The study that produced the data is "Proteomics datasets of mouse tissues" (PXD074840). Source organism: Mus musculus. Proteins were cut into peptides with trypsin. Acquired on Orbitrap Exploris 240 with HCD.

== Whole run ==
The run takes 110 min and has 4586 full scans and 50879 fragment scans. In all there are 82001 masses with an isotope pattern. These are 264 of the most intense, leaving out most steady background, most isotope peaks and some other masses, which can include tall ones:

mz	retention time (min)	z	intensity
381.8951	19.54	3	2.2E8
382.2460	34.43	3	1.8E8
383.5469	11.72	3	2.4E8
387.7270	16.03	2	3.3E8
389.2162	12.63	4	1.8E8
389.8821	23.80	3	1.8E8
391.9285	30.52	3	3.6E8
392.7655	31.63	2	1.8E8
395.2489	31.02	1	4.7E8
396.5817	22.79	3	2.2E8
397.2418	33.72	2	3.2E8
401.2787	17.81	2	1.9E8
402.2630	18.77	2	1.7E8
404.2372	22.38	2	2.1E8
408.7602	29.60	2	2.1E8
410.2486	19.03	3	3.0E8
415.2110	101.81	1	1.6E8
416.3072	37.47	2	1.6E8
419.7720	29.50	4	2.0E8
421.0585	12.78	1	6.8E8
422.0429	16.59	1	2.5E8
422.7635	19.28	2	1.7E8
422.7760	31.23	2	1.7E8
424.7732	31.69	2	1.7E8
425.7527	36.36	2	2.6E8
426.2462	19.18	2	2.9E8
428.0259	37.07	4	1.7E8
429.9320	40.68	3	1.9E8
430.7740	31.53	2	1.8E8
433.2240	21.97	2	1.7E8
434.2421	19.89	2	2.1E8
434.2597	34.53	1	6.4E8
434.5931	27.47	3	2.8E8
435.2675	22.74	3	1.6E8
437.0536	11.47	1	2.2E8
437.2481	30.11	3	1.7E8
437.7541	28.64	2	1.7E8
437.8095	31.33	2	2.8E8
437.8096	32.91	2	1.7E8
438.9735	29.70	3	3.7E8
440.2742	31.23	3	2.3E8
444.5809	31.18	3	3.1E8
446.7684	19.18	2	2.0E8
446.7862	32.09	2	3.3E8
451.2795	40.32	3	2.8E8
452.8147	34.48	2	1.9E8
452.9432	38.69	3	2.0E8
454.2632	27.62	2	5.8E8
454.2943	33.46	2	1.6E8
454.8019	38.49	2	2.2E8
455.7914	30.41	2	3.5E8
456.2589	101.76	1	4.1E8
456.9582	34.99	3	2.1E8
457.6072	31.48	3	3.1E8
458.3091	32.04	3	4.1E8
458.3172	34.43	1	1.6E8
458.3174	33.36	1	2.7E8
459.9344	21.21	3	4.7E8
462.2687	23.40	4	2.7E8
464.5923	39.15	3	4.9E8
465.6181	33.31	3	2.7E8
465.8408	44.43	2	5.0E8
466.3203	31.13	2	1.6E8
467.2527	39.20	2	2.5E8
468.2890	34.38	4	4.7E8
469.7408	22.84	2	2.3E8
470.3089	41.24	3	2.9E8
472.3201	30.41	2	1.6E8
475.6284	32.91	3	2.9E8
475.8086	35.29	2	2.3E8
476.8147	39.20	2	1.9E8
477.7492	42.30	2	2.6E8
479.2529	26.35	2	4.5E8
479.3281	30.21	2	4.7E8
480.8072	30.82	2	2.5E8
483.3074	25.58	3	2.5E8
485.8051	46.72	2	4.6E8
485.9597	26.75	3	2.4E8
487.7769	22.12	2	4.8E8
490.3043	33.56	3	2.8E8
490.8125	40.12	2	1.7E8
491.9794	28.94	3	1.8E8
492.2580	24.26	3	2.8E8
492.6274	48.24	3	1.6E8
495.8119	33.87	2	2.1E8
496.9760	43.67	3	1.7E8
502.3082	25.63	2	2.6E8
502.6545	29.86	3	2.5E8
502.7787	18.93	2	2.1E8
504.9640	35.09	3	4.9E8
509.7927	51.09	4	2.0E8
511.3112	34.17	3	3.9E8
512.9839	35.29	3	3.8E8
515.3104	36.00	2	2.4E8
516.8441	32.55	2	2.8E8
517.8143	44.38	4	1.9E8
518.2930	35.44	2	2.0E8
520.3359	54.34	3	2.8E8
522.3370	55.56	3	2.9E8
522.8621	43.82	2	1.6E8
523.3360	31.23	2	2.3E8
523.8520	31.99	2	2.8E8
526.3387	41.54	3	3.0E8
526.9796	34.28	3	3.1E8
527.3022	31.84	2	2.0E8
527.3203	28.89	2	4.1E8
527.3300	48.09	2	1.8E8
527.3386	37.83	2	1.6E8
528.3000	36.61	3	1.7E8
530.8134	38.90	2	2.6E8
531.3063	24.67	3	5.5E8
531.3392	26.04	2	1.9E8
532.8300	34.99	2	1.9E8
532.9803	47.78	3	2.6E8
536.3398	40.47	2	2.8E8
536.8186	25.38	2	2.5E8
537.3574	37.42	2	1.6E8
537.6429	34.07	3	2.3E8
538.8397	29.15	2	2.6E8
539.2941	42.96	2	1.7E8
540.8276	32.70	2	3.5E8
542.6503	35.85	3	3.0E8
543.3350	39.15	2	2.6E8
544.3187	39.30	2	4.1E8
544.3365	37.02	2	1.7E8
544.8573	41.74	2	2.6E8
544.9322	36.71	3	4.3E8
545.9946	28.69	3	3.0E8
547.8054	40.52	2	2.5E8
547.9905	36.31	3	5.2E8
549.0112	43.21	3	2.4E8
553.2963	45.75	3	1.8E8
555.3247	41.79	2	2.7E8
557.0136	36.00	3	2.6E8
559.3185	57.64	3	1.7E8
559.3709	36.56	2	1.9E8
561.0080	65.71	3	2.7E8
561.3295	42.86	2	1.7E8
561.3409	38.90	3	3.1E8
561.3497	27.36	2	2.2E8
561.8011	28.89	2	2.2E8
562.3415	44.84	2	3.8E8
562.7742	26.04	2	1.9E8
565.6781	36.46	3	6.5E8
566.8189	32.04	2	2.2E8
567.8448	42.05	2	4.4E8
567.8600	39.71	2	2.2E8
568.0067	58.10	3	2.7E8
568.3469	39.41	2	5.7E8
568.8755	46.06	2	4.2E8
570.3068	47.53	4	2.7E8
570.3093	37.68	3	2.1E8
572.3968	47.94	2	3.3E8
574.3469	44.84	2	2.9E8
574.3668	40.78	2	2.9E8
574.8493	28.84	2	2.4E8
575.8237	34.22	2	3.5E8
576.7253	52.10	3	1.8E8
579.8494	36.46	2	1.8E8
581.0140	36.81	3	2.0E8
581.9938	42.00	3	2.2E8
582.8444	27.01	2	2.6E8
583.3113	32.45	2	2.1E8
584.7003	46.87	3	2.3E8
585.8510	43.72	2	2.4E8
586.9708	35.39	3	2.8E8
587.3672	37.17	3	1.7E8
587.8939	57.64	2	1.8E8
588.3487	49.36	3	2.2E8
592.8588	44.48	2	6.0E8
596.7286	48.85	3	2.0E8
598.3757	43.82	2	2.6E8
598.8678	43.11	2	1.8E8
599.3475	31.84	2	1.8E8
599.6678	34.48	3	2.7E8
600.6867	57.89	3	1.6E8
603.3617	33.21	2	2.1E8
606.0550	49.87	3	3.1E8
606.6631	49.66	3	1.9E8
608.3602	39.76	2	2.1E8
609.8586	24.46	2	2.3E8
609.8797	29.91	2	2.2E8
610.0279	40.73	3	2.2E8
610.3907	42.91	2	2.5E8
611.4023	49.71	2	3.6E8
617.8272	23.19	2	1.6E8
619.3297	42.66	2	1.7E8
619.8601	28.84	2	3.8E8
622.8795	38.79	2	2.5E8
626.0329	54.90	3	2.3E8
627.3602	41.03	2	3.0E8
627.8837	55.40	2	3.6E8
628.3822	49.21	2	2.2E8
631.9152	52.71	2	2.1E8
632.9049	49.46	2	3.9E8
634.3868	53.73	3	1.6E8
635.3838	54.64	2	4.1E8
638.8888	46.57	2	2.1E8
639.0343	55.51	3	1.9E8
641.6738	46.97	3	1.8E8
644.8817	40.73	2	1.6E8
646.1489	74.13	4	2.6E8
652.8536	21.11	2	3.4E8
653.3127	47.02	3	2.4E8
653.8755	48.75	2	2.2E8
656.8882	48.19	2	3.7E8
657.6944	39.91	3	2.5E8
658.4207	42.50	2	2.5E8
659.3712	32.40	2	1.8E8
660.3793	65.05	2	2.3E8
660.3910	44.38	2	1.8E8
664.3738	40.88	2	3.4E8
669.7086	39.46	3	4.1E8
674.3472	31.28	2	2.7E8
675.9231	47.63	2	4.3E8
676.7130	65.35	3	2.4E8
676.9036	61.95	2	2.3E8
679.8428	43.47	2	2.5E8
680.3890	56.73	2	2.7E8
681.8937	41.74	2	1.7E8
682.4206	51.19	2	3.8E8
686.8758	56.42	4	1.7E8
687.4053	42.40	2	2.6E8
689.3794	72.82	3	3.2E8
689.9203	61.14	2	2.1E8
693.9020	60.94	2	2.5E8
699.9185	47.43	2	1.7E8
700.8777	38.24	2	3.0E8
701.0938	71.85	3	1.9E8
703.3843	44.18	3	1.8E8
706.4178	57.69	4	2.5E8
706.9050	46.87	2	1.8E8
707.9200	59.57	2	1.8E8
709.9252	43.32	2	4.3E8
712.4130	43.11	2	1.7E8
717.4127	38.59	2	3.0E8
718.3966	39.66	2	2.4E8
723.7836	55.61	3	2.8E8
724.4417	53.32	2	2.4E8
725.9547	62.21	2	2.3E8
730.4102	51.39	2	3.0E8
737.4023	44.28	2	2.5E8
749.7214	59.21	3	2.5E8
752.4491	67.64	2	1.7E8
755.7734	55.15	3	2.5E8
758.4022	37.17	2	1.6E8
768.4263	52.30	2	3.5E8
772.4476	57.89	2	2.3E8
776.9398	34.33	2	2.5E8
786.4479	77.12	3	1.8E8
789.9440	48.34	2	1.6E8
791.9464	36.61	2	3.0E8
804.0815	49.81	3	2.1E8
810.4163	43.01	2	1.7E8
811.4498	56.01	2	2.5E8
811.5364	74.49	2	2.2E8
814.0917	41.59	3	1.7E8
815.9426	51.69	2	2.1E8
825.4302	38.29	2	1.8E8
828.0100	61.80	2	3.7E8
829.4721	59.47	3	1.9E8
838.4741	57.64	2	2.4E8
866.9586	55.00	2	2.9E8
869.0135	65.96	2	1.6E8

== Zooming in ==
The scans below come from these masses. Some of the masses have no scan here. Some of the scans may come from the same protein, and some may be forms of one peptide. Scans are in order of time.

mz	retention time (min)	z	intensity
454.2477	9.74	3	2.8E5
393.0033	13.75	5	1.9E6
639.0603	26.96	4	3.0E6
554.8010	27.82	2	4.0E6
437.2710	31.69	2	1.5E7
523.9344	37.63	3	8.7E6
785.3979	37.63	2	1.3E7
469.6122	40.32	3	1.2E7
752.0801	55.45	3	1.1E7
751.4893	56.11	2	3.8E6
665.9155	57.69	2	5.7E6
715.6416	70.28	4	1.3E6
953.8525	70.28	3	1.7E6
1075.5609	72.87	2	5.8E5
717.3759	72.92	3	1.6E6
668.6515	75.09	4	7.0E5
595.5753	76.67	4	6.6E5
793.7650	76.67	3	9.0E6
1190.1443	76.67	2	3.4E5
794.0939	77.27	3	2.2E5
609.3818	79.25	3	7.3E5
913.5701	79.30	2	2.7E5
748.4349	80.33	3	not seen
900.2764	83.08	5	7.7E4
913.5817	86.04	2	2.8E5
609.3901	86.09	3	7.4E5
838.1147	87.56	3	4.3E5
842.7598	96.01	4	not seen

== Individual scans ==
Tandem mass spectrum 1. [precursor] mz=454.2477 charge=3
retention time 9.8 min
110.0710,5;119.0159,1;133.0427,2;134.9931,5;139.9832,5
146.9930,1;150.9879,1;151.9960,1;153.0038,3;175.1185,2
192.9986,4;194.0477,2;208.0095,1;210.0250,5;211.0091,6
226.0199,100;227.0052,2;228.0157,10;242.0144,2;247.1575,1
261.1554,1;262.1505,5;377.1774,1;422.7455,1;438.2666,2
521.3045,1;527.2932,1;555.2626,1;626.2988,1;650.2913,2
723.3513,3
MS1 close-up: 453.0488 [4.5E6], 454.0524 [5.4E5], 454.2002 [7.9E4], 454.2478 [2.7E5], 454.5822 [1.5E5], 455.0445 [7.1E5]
First choice: [TMT6plex]-AHTVPAHQDR
Confidence in the match: 0.90
Competing matches: none
Annotation: 110.0710: immonium H, 175.1185: y1, 261.1554: b3-H2O^2, 438.2666: b2, 521.3045: b3-H2O, 527.2932: b8-H2O^2, 555.2626: y4, 626.2988: y5, 723.3513: y6

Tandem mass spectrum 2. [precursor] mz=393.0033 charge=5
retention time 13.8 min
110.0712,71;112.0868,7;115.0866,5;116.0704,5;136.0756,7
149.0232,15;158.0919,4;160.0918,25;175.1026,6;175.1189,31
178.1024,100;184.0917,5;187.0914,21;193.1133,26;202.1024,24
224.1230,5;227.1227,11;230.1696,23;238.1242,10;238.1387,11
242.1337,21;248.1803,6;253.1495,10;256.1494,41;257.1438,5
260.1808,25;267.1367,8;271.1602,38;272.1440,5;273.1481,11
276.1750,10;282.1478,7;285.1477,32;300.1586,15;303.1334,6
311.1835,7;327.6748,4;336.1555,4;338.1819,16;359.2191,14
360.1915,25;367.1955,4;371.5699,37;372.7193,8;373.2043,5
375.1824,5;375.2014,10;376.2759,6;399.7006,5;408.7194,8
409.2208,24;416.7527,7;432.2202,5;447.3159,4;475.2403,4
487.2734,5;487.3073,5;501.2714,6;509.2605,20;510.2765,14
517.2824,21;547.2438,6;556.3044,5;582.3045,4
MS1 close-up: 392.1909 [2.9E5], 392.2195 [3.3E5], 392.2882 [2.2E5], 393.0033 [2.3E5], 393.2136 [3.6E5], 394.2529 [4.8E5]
First choice: [TMT6plex]-ATDHGSESDK[TMT6plex]HYR
Confidence in the match: 0.99
Competing matches: none
Annotation: 110.0712: immonium H, 112.0868: immonium R-NH3, 136.0756: immonium Y, 158.0919: y1-NH3, 175.1189: y1, 230.1696: cleaved tag, 238.1242: y3^2, 327.6748: b4^2, 338.1819: y2, 399.7006: b6^2, 416.7527: y4^2, 475.2403: y3, 517.2824: b3, 582.3045: y7^2

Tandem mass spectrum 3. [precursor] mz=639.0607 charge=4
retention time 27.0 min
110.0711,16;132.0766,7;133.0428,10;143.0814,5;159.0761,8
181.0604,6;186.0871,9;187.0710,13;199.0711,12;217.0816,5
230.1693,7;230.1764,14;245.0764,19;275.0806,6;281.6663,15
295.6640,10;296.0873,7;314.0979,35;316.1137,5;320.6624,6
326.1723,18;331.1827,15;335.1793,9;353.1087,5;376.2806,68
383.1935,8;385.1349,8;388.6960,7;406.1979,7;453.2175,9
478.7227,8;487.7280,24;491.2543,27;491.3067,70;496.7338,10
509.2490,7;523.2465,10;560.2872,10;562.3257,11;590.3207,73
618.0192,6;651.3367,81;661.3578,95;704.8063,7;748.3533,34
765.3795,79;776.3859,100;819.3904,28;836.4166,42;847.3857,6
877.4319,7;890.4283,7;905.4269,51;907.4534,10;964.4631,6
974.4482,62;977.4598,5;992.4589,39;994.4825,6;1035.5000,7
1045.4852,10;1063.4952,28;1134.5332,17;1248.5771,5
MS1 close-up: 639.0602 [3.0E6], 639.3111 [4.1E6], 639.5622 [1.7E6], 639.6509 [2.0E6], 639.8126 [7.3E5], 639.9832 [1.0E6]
First choice: [TMT6plex]-DQSHNENEEDK[TMT6plex]VSSSSFR
Confidence in the match: 0.60
Competing matches: none
Annotation: 110.0711: immonium H, 230.1693: cleaved tag, 406.1979: b5^2, 560.2872: b3, 977.4598: b13-NH3^2

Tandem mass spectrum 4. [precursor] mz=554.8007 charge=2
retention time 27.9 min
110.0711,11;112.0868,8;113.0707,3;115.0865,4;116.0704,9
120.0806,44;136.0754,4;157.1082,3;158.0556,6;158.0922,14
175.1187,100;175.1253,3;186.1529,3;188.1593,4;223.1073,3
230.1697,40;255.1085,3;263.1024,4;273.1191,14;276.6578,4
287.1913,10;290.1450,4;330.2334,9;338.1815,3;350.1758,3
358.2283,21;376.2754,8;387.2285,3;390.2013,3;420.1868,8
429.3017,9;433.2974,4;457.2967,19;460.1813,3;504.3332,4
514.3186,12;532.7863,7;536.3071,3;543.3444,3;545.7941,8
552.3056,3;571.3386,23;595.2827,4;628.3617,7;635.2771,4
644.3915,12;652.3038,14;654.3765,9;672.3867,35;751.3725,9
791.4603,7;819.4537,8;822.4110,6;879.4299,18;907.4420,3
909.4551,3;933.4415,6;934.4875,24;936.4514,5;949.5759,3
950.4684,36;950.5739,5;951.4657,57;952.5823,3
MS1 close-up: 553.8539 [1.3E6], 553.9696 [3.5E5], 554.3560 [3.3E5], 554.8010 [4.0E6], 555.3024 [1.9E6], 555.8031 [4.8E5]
First choice: [TMT6plex]-GAVGGTFDR
Confidence in the match: 0.99
Competing matches: none
Annotation: 112.0868: immonium R-NH3, 120.0806: immonium F, 157.1082: y1-H2O, 158.0922: y1-NH3, 175.1187: y1, 230.1697: cleaved tag, 263.1024: internal-FD, 273.1191: y2-NH3, 287.1913: b1, 290.1450: y2, 330.2334: a2, 358.2283: b2, 420.1868: y3-NH3, 429.3017: a3, 457.2967: b3, 514.3186: b4, 543.3444: a5, 545.7941: prec-H2O^2, 571.3386: b5, 595.2827: y5, 635.2771: y6-NH3, 644.3915: a6, 652.3038: y6, 654.3765: b6-H2O, 672.3867: b6, 751.3725: y7, 791.4603: a7, 819.4537: b7, 822.4110: y8, 934.4875: b8

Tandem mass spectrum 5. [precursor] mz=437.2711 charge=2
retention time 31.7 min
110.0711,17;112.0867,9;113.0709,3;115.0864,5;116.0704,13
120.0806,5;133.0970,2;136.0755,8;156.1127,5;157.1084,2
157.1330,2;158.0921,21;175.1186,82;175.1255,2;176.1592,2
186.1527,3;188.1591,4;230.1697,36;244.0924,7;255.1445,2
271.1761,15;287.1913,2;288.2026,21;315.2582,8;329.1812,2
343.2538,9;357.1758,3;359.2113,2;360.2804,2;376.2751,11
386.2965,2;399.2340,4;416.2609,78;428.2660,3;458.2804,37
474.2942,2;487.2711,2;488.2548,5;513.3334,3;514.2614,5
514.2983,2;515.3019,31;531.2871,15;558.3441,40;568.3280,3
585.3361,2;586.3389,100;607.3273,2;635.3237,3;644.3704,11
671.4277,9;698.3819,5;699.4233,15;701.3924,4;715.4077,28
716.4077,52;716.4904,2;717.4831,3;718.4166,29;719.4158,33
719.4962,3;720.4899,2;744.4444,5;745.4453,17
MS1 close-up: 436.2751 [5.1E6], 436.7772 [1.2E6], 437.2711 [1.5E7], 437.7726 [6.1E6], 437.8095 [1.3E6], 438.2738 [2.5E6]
First choice: no reliable match

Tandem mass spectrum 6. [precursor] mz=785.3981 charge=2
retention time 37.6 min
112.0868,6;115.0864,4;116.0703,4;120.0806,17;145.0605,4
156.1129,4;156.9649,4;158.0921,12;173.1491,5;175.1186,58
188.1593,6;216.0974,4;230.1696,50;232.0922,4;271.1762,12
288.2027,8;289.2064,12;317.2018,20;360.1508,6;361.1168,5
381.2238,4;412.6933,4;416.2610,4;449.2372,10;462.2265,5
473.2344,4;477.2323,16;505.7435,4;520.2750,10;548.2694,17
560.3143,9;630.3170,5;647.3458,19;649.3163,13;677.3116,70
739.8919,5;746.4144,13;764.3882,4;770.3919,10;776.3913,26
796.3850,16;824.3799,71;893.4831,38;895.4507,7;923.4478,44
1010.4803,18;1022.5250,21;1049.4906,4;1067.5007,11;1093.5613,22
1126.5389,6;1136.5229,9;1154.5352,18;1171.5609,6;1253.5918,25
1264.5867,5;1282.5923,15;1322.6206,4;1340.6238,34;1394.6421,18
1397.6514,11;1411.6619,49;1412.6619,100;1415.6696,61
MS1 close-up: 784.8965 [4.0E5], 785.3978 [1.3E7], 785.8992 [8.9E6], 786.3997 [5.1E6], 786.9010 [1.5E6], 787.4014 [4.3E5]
First choice: [TMT6plex]-SC[Carbamidomethyl]AEFVSGSQLR
Confidence in the match: 0.99
Competing matches: none
Annotation: 112.0868: immonium R-NH3, 120.0806: immonium F, 145.0605: internal-SG, 158.0921: y1-NH3, 175.1186: y1, 216.0974: internal-SQ, 230.1696: cleaved tag, 232.0922: internal-SGS, 271.1762: y2-NH3, 288.2027: y2, 289.2064: a1, 317.2018: b1, 360.1508: internal-SGSQ, 361.1168: internal-C[Carbamidomethyl]AE, 416.2610: y3, 449.2372: a2, 477.2323: b2, 520.2750: a3, 548.2694: b3, 560.3143: y5, 630.3170: y6-NH3, 647.3458: y6, 649.3163: a4, 677.3116: b4, 746.4144: y7, 776.3913: prec-H2O^2, 796.3850: a5, 824.3799: b5, 893.4831: y8, 895.4507: a6, 923.4478: b6, 1010.4803: b7, 1022.5250: y9, 1049.4906: b8-H2O, 1067.5007: b8, 1093.5613: y10, 1126.5389: a9, 1136.5229: b9-H2O, 1154.5352: b9, 1253.5918: y11, 1264.5867: b10-H2O, 1282.5923: b10

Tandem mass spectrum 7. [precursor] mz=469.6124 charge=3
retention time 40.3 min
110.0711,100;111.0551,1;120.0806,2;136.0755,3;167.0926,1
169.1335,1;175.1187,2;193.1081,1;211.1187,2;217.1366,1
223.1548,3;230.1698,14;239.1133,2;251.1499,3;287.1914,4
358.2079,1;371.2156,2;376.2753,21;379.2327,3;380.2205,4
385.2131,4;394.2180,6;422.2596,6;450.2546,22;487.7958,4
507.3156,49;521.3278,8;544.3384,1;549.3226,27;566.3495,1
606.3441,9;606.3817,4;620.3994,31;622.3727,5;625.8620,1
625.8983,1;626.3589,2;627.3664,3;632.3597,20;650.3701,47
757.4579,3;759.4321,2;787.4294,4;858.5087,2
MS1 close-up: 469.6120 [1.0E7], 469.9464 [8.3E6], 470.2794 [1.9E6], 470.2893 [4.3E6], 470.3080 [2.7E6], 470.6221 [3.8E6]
First choice: [TMT6plex]-GYVTHLMK[TMT6plex]
Confidence in the match: 0.99
Competing matches: none
Annotation: 110.0711: immonium H, 136.0755: immonium Y, 211.1187: internal-TH-CO, 223.1548: internal-HL-CO, 230.1698: cleaved tag, 239.1133: internal-TH, 251.1499: internal-HL, 287.1914: b1, 376.2753: y1, 379.2327: y4^2, 385.2131: b5-H2O^2, 394.2180: b5^2, 422.2596: a2, 450.2546: b2, 507.3156: y2, 521.3278: a3, 549.3226: b3, 620.3994: y3, 622.3727: a4, 632.3597: b4-H2O, 650.3701: b4, 757.4579: y4, 759.4321: a5, 787.4294: b5, 858.5087: y5

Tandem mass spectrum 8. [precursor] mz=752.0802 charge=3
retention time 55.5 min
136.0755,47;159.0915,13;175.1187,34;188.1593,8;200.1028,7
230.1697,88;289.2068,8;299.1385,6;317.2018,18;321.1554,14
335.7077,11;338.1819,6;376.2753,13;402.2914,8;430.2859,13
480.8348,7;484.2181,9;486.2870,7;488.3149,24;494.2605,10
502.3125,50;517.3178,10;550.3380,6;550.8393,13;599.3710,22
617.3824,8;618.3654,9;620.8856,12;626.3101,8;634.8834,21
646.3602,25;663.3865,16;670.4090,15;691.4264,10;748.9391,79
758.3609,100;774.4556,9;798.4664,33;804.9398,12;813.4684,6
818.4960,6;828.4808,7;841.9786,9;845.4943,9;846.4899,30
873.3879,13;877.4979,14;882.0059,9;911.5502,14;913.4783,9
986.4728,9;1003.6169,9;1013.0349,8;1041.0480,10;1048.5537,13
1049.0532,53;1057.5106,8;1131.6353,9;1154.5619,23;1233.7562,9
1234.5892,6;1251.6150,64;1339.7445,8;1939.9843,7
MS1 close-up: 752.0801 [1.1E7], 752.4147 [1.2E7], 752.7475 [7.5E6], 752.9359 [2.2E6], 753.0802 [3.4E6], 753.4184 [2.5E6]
First choice: [TMT6plex]-SLSEK[TMT6plex]PPAIDWAYYR
Confidence in the match: 0.99
Competing matches: none
Annotation: 136.0755: immonium Y, 159.0915: immonium W, 175.1187: y1, 230.1697: cleaved tag, 289.2068: a1, 317.2018: b1, 321.1554: y2-NH3, 338.1819: y2, 402.2914: a2, 430.2859: b2, 484.2181: y3-NH3, 494.2605: internal-PPAID, 502.3125: b5^2, 517.3178: b3, 550.8393: b6^2, 599.3710: b7^2, 618.3654: a4, 626.3101: y10^2, 634.8834: b8^2, 646.3602: b4, 691.4264: b9^2, 748.9391: b10^2, 758.3609: y5, 804.9398: y11^2, 841.9786: b11^2, 873.3879: y6, 877.4979: b12^2, 986.4728: y7, 1003.6169: b5, 1057.5106: y8, 1154.5619: y9, 1234.5892: y10-NH3, 1251.6150: y10

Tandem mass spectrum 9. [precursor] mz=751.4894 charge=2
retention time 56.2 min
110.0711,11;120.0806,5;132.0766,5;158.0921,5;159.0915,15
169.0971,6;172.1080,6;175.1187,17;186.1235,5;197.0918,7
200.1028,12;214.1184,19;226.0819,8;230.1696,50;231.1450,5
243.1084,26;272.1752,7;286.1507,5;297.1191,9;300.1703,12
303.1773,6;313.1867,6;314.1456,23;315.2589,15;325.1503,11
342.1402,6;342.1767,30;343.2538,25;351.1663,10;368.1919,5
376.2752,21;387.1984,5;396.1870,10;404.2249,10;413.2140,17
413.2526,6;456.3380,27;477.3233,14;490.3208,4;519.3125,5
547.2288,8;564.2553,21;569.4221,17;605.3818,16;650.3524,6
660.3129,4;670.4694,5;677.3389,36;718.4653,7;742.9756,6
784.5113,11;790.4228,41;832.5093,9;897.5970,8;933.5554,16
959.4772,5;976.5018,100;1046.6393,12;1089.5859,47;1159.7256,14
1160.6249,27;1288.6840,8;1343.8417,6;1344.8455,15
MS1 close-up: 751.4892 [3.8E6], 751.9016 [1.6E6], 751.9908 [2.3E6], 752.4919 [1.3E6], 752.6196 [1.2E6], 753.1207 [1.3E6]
First choice: [TMT6plex]-ILLTNIQTK[TMT6plex]
Confidence in the match: 0.99
Competing matches: none
Annotation: 230.1696: cleaved tag, 315.2589: a1, 343.2538: b1, 376.2752: y1, 456.3380: b2, 477.3233: y2, 569.4221: b3, 605.3818: y3, 670.4694: b4, 718.4653: y4, 742.9756: prec-NH3^2, 784.5113: b5, 832.5093: y5, 897.5970: b6, 933.5554: y6, 1046.6393: y7, 1159.7256: y8

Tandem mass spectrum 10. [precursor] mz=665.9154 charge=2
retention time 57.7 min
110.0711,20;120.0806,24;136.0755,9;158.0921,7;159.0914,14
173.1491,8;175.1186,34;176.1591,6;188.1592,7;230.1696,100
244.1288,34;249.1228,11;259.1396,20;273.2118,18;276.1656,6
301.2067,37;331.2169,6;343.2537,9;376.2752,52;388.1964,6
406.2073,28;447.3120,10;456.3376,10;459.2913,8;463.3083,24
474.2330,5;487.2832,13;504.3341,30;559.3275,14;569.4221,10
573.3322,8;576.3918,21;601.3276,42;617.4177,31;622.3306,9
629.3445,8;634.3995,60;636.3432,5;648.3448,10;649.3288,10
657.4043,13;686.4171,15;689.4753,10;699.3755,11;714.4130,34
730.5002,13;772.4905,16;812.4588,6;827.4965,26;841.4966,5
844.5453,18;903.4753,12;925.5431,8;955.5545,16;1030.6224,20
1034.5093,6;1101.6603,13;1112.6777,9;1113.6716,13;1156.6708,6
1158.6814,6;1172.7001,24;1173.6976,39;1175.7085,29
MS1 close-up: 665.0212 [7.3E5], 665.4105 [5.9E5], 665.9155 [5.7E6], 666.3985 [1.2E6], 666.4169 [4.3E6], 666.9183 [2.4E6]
First choice: [TMT6plex]-AWNLLQK[TMT6plex]
Confidence in the match: 0.99
Competing matches: none
Annotation: 159.0914: immonium W, 230.1696: cleaved tag, 273.2118: a1, 301.2067: b1, 376.2752: y1, 459.2913: a2, 487.2832: b2, 504.3341: y2, 573.3322: a3, 601.3276: b3, 617.4177: y3, 657.4043: prec-NH3^2, 686.4171: a4, 714.4130: b4, 730.5002: y4, 827.4965: b5, 844.5453: y5, 955.5545: b6, 1030.6224: y6

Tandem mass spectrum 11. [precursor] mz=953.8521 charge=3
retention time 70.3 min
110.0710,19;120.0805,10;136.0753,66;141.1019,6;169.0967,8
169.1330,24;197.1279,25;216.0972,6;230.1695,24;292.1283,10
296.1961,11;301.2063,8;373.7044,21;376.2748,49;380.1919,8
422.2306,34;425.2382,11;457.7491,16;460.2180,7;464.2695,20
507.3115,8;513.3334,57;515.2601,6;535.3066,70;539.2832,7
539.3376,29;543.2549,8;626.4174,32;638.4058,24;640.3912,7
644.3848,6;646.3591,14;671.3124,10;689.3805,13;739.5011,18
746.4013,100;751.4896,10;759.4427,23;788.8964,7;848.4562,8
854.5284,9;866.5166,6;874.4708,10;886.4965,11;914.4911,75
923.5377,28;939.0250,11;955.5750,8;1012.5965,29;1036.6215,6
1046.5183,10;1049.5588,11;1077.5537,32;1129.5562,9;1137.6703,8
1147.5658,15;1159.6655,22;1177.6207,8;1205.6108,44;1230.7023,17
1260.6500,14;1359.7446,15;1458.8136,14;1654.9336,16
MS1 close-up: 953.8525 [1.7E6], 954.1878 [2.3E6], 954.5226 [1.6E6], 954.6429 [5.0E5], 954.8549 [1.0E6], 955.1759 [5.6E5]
First choice: [TMT6plex]-AYAPGGPAYQPVVEAFGTDILHK[TMT6plex]
Confidence in the match: 0.99
Competing matches: none
Annotation: 110.0710: immonium H, 120.0805: immonium F, 136.0753: immonium Y, 141.1019: internal-AP-CO, 169.0967: internal-AP, 169.1330: internal-PV-CO, 197.1279: internal-PV, 230.1695: cleaved tag, 292.1283: internal-YQ, 296.1961: internal-PVV, 301.2063: b1, 376.2748: y1, 380.1919: internal-PGGPA, 425.2382: internal-PVVE, 460.2180: internal-PAYQ, 464.2695: b2, 507.3115: a3, 513.3334: y2, 535.3066: b3, 543.2549: internal-PGGPAY, 626.4174: y3, 689.3805: b5, 739.5011: y4, 746.4013: b6, 854.5284: y5, 886.4965: a8, 914.4911: b8, 955.5750: y6, 1012.5965: y7, 1049.5588: a9, 1077.5537: b9, 1159.6655: y8, 1177.6207: a10, 1205.6108: b10, 1230.7023: y9, 1359.7446: y10, 1458.8136: y11, 1654.9336: y13

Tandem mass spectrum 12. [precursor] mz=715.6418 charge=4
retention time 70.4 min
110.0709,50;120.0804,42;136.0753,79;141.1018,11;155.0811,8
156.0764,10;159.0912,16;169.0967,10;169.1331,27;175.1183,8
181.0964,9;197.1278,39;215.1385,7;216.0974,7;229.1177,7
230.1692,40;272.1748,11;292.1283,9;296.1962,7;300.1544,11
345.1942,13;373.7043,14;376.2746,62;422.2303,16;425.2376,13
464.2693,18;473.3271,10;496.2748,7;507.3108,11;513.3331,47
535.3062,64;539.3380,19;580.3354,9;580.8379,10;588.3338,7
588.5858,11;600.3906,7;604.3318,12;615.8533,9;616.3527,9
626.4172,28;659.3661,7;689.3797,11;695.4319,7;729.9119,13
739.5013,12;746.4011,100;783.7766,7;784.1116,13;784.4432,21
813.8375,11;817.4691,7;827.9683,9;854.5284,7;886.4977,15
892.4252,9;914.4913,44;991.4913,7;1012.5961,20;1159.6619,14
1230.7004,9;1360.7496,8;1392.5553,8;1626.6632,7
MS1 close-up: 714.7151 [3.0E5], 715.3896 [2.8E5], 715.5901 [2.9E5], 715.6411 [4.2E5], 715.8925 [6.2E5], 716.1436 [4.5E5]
Same neutral mass as scan 11, in a different charge state and at about the same time. Recurring here: scan 11's y1, y2, y3, y4, y5, y7, y8 and y9.
First choice: [TMT6plex]-AYAPGGPAYQPVVEAFGTDILHK[TMT6plex]
Confidence in the match: 0.99
Competing matches: none
Annotation: 110.0709: immonium H, 120.0804: immonium F, 136.0753: immonium Y, 141.1018: internal-AP-CO, 155.0811: internal-PG, 169.0967: internal-AP, 169.1331: internal-PV-CO, 197.1278: internal-PV, 229.1177: internal-VE, 230.1692: cleaved tag, 292.1283: internal-YQ, 296.1962: internal-PVV, 300.1544: internal-VEA, 376.2746: y1, 425.2376: internal-PVVE, 464.2693: b2, 496.2748: internal-PVVEA, 507.3108: a3, 513.3331: y2, 535.3062: b3, 580.3354: y8^2, 580.8379: y8^2+i, 615.8533: y9^2, 616.3527: y9^2+i, 626.4172: y3, 689.3797: b5, 729.9119: y11^2, 739.5013: y4, 746.4011: b6, 827.9683: y13^2, 854.5284: y5, 886.4977: a8, 914.4913: b8, 1012.5961: y7, 1159.6619: y8, 1230.7004: y9

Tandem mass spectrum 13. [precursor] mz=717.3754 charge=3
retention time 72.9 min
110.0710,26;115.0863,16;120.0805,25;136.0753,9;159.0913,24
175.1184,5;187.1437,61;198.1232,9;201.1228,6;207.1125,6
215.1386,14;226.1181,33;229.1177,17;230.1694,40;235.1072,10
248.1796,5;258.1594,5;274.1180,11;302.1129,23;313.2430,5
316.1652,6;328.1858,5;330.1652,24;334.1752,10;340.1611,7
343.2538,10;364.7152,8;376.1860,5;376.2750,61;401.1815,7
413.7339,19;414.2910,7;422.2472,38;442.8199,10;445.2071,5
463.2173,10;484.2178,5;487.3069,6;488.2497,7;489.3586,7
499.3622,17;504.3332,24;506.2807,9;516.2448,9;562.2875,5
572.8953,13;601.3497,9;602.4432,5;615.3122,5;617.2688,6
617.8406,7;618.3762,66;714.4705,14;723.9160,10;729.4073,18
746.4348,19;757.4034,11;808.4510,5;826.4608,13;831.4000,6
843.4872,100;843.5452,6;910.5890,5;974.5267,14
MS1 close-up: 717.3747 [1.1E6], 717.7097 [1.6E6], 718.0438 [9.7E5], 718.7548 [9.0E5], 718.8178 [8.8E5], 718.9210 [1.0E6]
First choice: TIDWVSFVEVMPQNQK[TMT6plex]
Confidence in the match: 0.99
Competing matches: none
Annotation: 120.0805: immonium F, 159.0913: immonium W, 187.1437: a2, 198.1232: internal-PQ-CO, 201.1228: internal-ID-CO, 207.1125: internal-SF-CO, 215.1386: b2, 226.1181: internal-PQ, 229.1177: internal-ID, 230.1694: cleaved tag, 235.1072: internal-SF, 274.1180: internal-DW-CO, 302.1129: internal-DW, 316.1652: internal-VSF-H2O, 328.1858: internal-VEV, 330.1652: b3, 334.1752: internal-VSF, 340.1611: internal-PQN, 376.1860: internal-FVE, 376.2750: y1, 401.1815: internal-DWV, 413.7339: y5-NH3^2, 422.2472: y5^2, 463.2173: internal-SFVE, 487.3069: y2-NH3, 488.2497: a4, 504.3332: y2, 516.2448: b4, 601.3497: y3-NH3, 615.3122: b5, 618.3762: y3, 729.4073: y4-NH3, 746.4348: y4, 826.4608: y5-NH3, 831.4000: b7-H2O, 843.4872: y5, 974.5267: y6

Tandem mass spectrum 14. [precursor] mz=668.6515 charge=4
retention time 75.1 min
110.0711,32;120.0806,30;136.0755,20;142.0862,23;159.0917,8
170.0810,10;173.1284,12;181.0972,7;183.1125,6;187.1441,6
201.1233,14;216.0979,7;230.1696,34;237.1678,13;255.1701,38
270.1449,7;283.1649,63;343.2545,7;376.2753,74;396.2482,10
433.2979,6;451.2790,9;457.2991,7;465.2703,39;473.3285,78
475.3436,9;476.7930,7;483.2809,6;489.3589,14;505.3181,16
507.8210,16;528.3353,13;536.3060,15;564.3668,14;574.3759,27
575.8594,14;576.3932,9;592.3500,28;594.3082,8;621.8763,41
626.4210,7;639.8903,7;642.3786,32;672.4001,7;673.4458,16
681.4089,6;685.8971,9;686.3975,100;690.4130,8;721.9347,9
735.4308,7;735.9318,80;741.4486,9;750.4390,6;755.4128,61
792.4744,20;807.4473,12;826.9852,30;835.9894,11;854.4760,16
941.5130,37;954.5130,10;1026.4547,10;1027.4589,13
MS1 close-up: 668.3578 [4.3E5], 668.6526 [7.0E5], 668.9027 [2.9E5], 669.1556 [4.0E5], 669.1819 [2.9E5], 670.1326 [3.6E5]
First choice: [TMT6plex]-AK[TMT6plex]NEILDEVISLSQVTPK[TMT6plex]
Confidence in the match: 0.99
Competing matches: none
Annotation: 173.1284: internal-IS-CO, 183.1125: internal-IS-H2O, 201.1233: internal-IS, 216.0979: internal-SQ, 230.1696: cleaved tag, 237.1678: y2^2, 376.2753: y1, 451.2790: b4^2, 473.3285: y2, 507.8210: b5^2, 564.3668: b6^2, 574.3759: y3, 621.8763: b7^2, 673.4458: y4, 686.3975: b8^2, 735.9318: b9^2, 792.4744: b10^2, 826.9852: b11-H2O^2, 835.9894: b11^2

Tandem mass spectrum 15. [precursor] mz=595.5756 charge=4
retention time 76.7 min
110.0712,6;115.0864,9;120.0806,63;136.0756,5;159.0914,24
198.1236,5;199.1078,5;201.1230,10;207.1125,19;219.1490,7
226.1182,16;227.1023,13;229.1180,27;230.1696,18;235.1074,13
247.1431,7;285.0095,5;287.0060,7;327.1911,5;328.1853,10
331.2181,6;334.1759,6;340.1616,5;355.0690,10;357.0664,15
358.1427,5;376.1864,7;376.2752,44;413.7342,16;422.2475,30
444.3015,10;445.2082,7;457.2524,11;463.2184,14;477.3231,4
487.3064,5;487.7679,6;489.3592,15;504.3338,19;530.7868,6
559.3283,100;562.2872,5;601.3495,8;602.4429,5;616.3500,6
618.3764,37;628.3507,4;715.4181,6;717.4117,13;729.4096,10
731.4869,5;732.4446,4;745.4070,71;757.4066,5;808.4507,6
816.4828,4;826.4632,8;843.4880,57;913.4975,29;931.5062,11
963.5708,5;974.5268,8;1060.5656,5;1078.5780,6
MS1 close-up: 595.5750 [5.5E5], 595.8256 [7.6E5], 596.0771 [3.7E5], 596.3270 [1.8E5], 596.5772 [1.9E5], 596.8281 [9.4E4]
Compared with scan 13, the neutral mass is about 229.17 Da heavier. Recurring here: scan 13's y1, y2, y3, y5, y5^2 and y6. Moved by the same mass: that scan's b2 to 444.3015, b3 to 559.3283, b4 to 745.4070.
First choice: [TMT6plex]-TIDWVSFVEVMPQNQK[TMT6plex]
Confidence in the match: 0.99
Competing matches: none
Annotation: 120.0806: immonium F, 159.0914: immonium W, 198.1236: internal-PQ-CO, 201.1230: internal-ID-CO, 207.1125: internal-SF-CO, 219.1490: internal-FV-CO, 226.1182: internal-PQ, 229.1180: internal-ID, 230.1696: cleaved tag, 235.1074: internal-SF, 247.1431: internal-FV, 328.1853: internal-VEV, 331.2181: b1, 334.1759: internal-VSF, 340.1616: internal-PQN, 376.1864: internal-FVE, 376.2752: y1, 413.7342: y5-NH3^2, 422.2475: y5^2, 444.3015: b2, 463.2184: internal-SFVE, 487.3064: y2-NH3, 487.7679: y6^2, 504.3338: y2, 559.3283: b3, 601.3495: y3-NH3, 618.3764: y3, 717.4117: a4, 729.4096: y4-NH3, 745.4070: b4, 826.4632: b5-H2O, 843.4880: y5, 913.4975: b6-H2O, 931.5062: b6, 974.5268: y6, 1060.5656: b7-H2O, 1078.5780: b7

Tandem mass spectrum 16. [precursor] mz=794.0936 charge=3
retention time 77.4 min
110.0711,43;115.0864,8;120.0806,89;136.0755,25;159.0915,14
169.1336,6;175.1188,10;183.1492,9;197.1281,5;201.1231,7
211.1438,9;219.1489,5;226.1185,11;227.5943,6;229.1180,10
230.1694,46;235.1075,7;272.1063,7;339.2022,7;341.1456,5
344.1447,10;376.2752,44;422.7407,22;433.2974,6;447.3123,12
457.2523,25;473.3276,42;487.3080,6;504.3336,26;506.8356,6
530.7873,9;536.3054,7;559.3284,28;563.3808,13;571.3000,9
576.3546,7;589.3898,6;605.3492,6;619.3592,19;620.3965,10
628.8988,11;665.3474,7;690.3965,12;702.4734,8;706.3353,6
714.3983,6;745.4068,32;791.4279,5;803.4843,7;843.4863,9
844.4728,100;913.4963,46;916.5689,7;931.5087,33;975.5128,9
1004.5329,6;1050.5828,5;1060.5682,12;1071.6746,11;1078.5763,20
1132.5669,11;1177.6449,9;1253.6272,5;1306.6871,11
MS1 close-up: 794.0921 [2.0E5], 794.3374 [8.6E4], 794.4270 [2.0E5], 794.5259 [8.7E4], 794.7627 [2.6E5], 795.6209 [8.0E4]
Relative to scan 15, the neutral mass is about 0.99 Da heavier. Recurring here: that scan's b3, b4, b6, b7, y1 and y2. Shifted by that mass, divided by the ion's charge: that scan's y3 to 619.3592, y5^2 to 422.7407, y6 to 975.5128.
First choice: [TMT6plex]-TIDWVSFVEVMPQN[Deamidated]QK[TMT6plex]
Confidence in the match: 0.99
Competing matches: none
Annotation: 120.0806: immonium F, 159.0915: immonium W, 201.1231: internal-ID-CO, 226.1185: internal-PQ, 229.1180: internal-ID, 230.1694: cleaved tag, 235.1075: internal-SF, 341.1456: internal-PQN[Deamidated], 376.2752: y1, 422.7407: y5^2, 487.3080: y2-NH3, 504.3336: y2, 559.3284: b3, 619.3592: y3, 745.4068: b4, 844.4728: b5, 913.4963: b6-H2O, 931.5087: b6, 975.5128: y6, 1050.5828: a7, 1060.5682: b7-H2O, 1078.5763: b7, 1177.6449: b8, 1306.6871: b9

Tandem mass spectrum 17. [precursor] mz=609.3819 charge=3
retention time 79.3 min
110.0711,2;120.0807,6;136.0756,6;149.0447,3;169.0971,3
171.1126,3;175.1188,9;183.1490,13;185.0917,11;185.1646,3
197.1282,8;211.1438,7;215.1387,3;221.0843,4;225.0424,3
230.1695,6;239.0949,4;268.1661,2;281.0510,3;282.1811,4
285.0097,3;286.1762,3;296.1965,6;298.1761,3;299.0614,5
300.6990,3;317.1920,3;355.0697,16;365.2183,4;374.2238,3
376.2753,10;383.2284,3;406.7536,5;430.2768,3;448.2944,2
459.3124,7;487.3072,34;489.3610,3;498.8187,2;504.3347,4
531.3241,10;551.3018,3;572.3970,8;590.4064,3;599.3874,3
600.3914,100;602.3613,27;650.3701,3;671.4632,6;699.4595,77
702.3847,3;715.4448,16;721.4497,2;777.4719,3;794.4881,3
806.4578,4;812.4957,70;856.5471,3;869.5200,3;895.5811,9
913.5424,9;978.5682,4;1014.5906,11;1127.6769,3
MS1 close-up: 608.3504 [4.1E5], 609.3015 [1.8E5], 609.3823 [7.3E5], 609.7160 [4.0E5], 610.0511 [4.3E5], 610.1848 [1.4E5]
First choice: [TMT6plex]-SGLLVLTTPLATLAAR
Confidence in the match: 0.99
Competing matches: none
Annotation: 171.1126: internal-GL, 175.1188: y1, 183.1490: internal-PL-CO, 197.1282: internal-LT-H2O, 211.1438: internal-PL, 215.1387: internal-LT, 230.1695: cleaved tag, 268.1661: internal-LAT-H2O, 282.1811: internal-PLA, 286.1762: internal-LAT, 317.1920: y3, 374.2238: b2, 383.2284: internal-TPLA, 406.7536: y8^2, 430.2768: y4, 459.3124: a3, 487.3072: b3, 531.3241: y5, 572.3970: a4, 600.3914: b4, 602.3613: y6, 671.4632: a5, 699.4595: b5, 715.4448: y7, 794.4881: y8-H2O, 812.4957: y8, 895.5811: b7-H2O, 913.5424: y9, 1014.5906: y10, 1127.6769: y11
Probable second peptide in the scan: [TMT6plex]-SYAVVGVPPDVMGIGPAYAIPAALQK[TMT6plex] [z=5] - 376.2753: y1, 504.3347: y2, 551.3018: b3, 650.3701: b4, 806.4578: b6, 856.5471: y6

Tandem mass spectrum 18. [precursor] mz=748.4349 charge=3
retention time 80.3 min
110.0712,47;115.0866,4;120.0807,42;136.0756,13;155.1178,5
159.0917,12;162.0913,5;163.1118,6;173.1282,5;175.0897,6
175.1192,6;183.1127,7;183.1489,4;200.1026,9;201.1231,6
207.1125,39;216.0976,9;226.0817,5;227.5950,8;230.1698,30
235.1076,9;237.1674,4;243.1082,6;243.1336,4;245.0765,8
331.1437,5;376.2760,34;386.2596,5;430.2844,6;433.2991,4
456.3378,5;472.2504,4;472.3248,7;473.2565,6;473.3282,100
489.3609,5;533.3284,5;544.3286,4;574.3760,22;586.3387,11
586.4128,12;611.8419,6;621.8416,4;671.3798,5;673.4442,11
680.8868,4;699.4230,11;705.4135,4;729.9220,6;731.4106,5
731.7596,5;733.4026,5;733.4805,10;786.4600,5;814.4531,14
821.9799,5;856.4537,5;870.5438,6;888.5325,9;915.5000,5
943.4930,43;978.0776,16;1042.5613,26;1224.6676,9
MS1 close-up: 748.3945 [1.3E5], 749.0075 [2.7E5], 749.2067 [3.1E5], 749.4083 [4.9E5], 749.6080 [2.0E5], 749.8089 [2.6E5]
Against scan 14, the neutral mass is about 428.29 Da lighter. Recurring here: that scan's y1, y2, y2^2, y3 and y4.
First choice: [TMT6plex]-NEILDEVISLSQVTPK[TMT6plex]
Confidence in the match: 0.99
Competing matches: none
Annotation: 230.1698: cleaved tag, 237.1674: y2^2, 376.2760: y1, 473.2565: b2, 473.3282: y2, 574.3760: y3, 586.3387: b3, 673.4442: y4, 699.4230: b4, 786.4600: a5, 814.4531: b5, 888.5325: y6, 915.5000: a6, 943.4930: b6, 1042.5613: b7, 1224.6676: b9-H2O

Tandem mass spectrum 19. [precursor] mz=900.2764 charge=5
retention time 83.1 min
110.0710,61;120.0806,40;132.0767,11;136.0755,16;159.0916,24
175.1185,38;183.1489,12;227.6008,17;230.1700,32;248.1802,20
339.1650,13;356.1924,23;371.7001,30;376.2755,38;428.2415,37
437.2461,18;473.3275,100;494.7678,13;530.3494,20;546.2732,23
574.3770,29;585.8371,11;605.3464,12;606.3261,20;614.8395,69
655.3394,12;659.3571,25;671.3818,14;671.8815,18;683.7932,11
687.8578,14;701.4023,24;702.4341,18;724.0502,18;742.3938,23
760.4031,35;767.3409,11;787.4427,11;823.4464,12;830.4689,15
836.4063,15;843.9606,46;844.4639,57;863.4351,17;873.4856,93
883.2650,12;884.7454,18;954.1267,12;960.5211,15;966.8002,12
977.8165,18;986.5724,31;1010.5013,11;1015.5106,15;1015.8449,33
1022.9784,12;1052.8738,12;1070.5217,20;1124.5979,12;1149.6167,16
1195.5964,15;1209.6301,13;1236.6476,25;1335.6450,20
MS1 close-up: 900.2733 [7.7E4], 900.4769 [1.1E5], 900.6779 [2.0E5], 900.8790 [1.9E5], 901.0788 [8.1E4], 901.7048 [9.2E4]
First choice: [TMT6plex]-DSNLTLLNQLLLGLQQDLHHNQDASLHSSC[Carbamidomethyl]TVQTPK[TMT6plex]
Confidence in the match: 0.90
Competing matches: none
Annotation: 110.0710: immonium H, 230.1700: cleaved tag, 356.1924: internal-LNQ, 376.2755: y1, 473.3275: y2, 546.2732: b3, 574.3770: y3, 659.3571: b4, 702.4341: y4, 742.3938: b5-H2O, 760.4031: b5, 873.4856: b6, 986.5724: b7, 1052.8738: y26^3, 1149.6167: y8, 1236.6476: y9

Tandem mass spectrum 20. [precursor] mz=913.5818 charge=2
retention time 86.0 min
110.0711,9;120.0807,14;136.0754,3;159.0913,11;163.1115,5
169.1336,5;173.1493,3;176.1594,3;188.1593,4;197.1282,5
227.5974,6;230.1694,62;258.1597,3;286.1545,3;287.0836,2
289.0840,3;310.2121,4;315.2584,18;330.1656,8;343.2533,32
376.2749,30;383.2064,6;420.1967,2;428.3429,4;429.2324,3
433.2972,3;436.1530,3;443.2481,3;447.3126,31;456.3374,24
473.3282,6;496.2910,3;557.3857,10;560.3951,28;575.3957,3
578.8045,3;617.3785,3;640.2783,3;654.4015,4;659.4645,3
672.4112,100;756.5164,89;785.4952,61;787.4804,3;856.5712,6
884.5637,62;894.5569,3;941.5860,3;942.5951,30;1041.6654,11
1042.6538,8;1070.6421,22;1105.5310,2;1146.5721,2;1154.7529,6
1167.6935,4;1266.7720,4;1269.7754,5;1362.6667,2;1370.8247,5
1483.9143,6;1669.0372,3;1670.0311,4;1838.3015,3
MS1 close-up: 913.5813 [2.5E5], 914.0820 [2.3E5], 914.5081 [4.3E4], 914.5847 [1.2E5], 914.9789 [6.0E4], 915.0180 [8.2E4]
First choice: [TMT6plex]-ILTDIVWPVIAK[TMT6plex]
Confidence in the match: 0.99
Competing matches: none
Annotation: 159.0913: immonium W, 169.1336: internal-PV-CO, 197.1282: internal-PV, 230.1694: cleaved tag, 258.1597: internal-VW-CO, 286.1545: internal-VW, 310.2121: internal-PVI, 315.2584: a1, 330.1656: internal-LTD, 343.2533: b1, 376.2749: y1, 383.2064: internal-VWP, 428.3429: a2, 429.2324: internal-TDIV, 443.2481: internal-LTDI, 447.3126: y2, 456.3374: b2, 496.2910: internal-IVWP, 557.3857: b3, 560.3951: y3, 654.4015: b4-H2O, 659.4645: y4, 672.4112: b4, 756.5164: y5, 785.4952: b5, 856.5712: a6, 884.5637: b6, 942.5951: y6, 1041.6654: y7, 1042.6538: a7, 1070.6421: b7, 1154.7529: y8, 1167.6935: b8, 1266.7720: b9, 1269.7754: y9, 1370.8247: y10, 1483.9143: y11

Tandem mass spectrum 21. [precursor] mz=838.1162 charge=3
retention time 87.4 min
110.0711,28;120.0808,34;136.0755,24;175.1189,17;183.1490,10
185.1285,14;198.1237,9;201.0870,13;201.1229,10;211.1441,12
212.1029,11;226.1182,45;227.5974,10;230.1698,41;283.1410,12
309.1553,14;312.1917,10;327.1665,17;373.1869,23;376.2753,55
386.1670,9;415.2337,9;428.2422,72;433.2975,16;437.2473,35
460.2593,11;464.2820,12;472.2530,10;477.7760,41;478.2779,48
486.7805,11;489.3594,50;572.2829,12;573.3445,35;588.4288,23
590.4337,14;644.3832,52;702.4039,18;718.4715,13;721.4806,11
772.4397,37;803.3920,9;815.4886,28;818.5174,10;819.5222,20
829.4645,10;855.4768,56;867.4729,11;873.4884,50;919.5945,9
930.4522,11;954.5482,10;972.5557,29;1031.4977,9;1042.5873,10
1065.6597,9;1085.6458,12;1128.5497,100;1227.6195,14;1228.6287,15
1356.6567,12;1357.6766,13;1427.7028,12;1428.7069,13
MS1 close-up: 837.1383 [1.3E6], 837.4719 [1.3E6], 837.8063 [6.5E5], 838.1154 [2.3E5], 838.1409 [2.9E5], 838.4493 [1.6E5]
First choice: [TMT6plex]-ETLAQTVLAEVPTQMVSYFR
Confidence in the match: 0.99
Competing matches: none
Annotation: 120.0808: immonium F, 136.0755: immonium Y, 175.1189: y1, 230.1698: cleaved tag, 309.1553: internal-PTQ-H2O, 327.1665: internal-PTQ, 460.2593: b2, 572.2829: y4, 573.3445: b3, 644.3832: b4, 772.4397: b5, 855.4768: b6-H2O, 873.4884: b6, 930.4522: y7, 954.5482: b7-H2O, 972.5557: b7, 1031.4977: y8, 1085.6458: b8, 1128.5497: y9, 1227.6195: y10, 1228.6287: y10+i, 1356.6567: y11, 1427.7028: y12, 1428.7069: y12+i

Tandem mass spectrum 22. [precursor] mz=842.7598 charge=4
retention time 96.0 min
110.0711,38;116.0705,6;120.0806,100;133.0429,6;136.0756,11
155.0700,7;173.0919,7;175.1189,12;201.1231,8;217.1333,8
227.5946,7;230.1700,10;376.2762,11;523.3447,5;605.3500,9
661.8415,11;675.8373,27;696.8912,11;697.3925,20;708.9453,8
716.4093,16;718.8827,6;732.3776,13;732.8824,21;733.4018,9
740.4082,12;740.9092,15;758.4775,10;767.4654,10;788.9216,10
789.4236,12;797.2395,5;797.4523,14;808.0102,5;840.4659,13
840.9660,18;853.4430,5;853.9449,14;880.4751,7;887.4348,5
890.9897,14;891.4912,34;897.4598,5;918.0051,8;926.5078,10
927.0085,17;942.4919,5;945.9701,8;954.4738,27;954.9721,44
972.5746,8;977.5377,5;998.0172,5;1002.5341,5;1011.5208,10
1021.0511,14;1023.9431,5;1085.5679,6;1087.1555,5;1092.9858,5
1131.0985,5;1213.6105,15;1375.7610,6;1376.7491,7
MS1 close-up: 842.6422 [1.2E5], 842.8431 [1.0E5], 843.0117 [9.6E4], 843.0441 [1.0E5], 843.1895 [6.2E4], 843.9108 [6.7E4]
First choice: [TMT6plex]-VLLSVAC[Carbamidomethyl]VLAQEQLVVGVADK[TMT6plex]DLLK[TMT6plex]
Confidence in the match: 0.60
Competing matches: none
Annotation: 133.0429: immonium C(cam), 230.1700: cleaved tag, 376.2762: y1, 708.9453: y9^2, 758.4775: y10^2, 808.0102: y11^2, 972.5746: b7

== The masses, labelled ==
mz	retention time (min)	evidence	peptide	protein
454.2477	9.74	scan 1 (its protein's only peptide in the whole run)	[TMT6plex]-AHTVPAHQDR	Hccs (rests on one peptide)
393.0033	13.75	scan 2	[TMT6plex]-ATDHGSESDK[TMT6plex]HYR	Opa1
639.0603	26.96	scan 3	[TMT6plex]-DQSHNENEEDK[TMT6plex]VSSSSFR (uncertain)	Coasy, if the peptide is right
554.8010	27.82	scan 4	[TMT6plex]-GAVGGTFDR	Coasy
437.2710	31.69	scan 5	unassigned	-
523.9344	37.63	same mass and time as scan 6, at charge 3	[TMT6plex]-SC[Carbamidomethyl]AEFVSGSQLR	Atp5pd
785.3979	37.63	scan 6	[TMT6plex]-SC[Carbamidomethyl]AEFVSGSQLR	Atp5pd
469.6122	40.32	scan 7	[TMT6plex]-GYVTHLMK[TMT6plex]	Rps17
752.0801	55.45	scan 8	[TMT6plex]-SLSEK[TMT6plex]PPAIDWAYYR	Atp5pd
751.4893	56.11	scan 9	[TMT6plex]-ILLTNIQTK[TMT6plex]	Coasy
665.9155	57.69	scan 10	[TMT6plex]-AWNLLQK[TMT6plex]	Coasy
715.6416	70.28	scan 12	[TMT6plex]-AYAPGGPAYQPVVEAFGTDILHK[TMT6plex]	Coasy
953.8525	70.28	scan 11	[TMT6plex]-AYAPGGPAYQPVVEAFGTDILHK[TMT6plex]	Coasy
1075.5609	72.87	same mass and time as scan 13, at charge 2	TIDWVSFVEVMPQNQK[TMT6plex]	Atp5pd
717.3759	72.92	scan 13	TIDWVSFVEVMPQNQK[TMT6plex]	Atp5pd
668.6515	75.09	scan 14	[TMT6plex]-AK[TMT6plex]NEILDEVISLSQVTPK[TMT6plex]	Opa1
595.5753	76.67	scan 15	[TMT6plex]-TIDWVSFVEVMPQNQK[TMT6plex]	Atp5pd
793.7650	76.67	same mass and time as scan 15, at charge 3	[TMT6plex]-TIDWVSFVEVMPQNQK[TMT6plex]	Atp5pd
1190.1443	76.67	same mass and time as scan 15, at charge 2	[TMT6plex]-TIDWVSFVEVMPQNQK[TMT6plex]	Atp5pd
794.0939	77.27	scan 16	[TMT6plex]-TIDWVSFVEVMPQN[Deamidated]QK[TMT6plex]	Atp5pd
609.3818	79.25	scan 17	[TMT6plex]-SGLLVLTTPLATLAAR	Coasy
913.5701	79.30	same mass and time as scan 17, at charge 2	[TMT6plex]-SGLLVLTTPLATLAAR	Coasy
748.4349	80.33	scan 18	[TMT6plex]-NEILDEVISLSQVTPK[TMT6plex]	Opa1
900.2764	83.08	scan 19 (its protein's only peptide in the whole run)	[TMT6plex]-DSNLTLLNQLLLGLQQDLHHNQDASLHSSC[Carbamidomethyl]TVQTPK[TMT6plex]	Mrpl17 (rests on one peptide)
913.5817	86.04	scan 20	[TMT6plex]-ILTDIVWPVIAK[TMT6plex]	Coasy
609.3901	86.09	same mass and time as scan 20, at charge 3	[TMT6plex]-ILTDIVWPVIAK[TMT6plex]	Coasy
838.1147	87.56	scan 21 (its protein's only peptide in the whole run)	[TMT6plex]-ETLAQTVLAEVPTQMVSYFR	Cpne1 (rests on one peptide)
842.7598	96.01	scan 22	[TMT6plex]-VLLSVAC[Carbamidomethyl]VLAQEQLVVGVADK[TMT6plex]DLLK[TMT6plex] (uncertain)	Coasy, if the peptide is right

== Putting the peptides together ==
- Scans 2, 14 and 18: 3 peptides of Dynamin-like GTPase OPA1, mitochondrial (Opa1, P58281). These scans cover residues 195-207 and 597-614 of its 960 residues.
- Scans 4, 9, 10, 11, 12, 17 and 20: 6 peptides of Bifunctional coenzyme A synthase (Coasy, Q9DBL7). These scans cover residues 6-21, 85-93, 193-201, 394-416, 438-449 and 547-553 of its 563 residues. Scans 3 and 22 may belong here too.
- Scans 6, 8, 13, 15 and 16: 3 peptides of ATP synthase peripheral stalk subunit d, mitochondrial (Atp5pd, Q9DCX2). These scans cover residues 10-25, 44-58 and 100-111 of its 161 residues.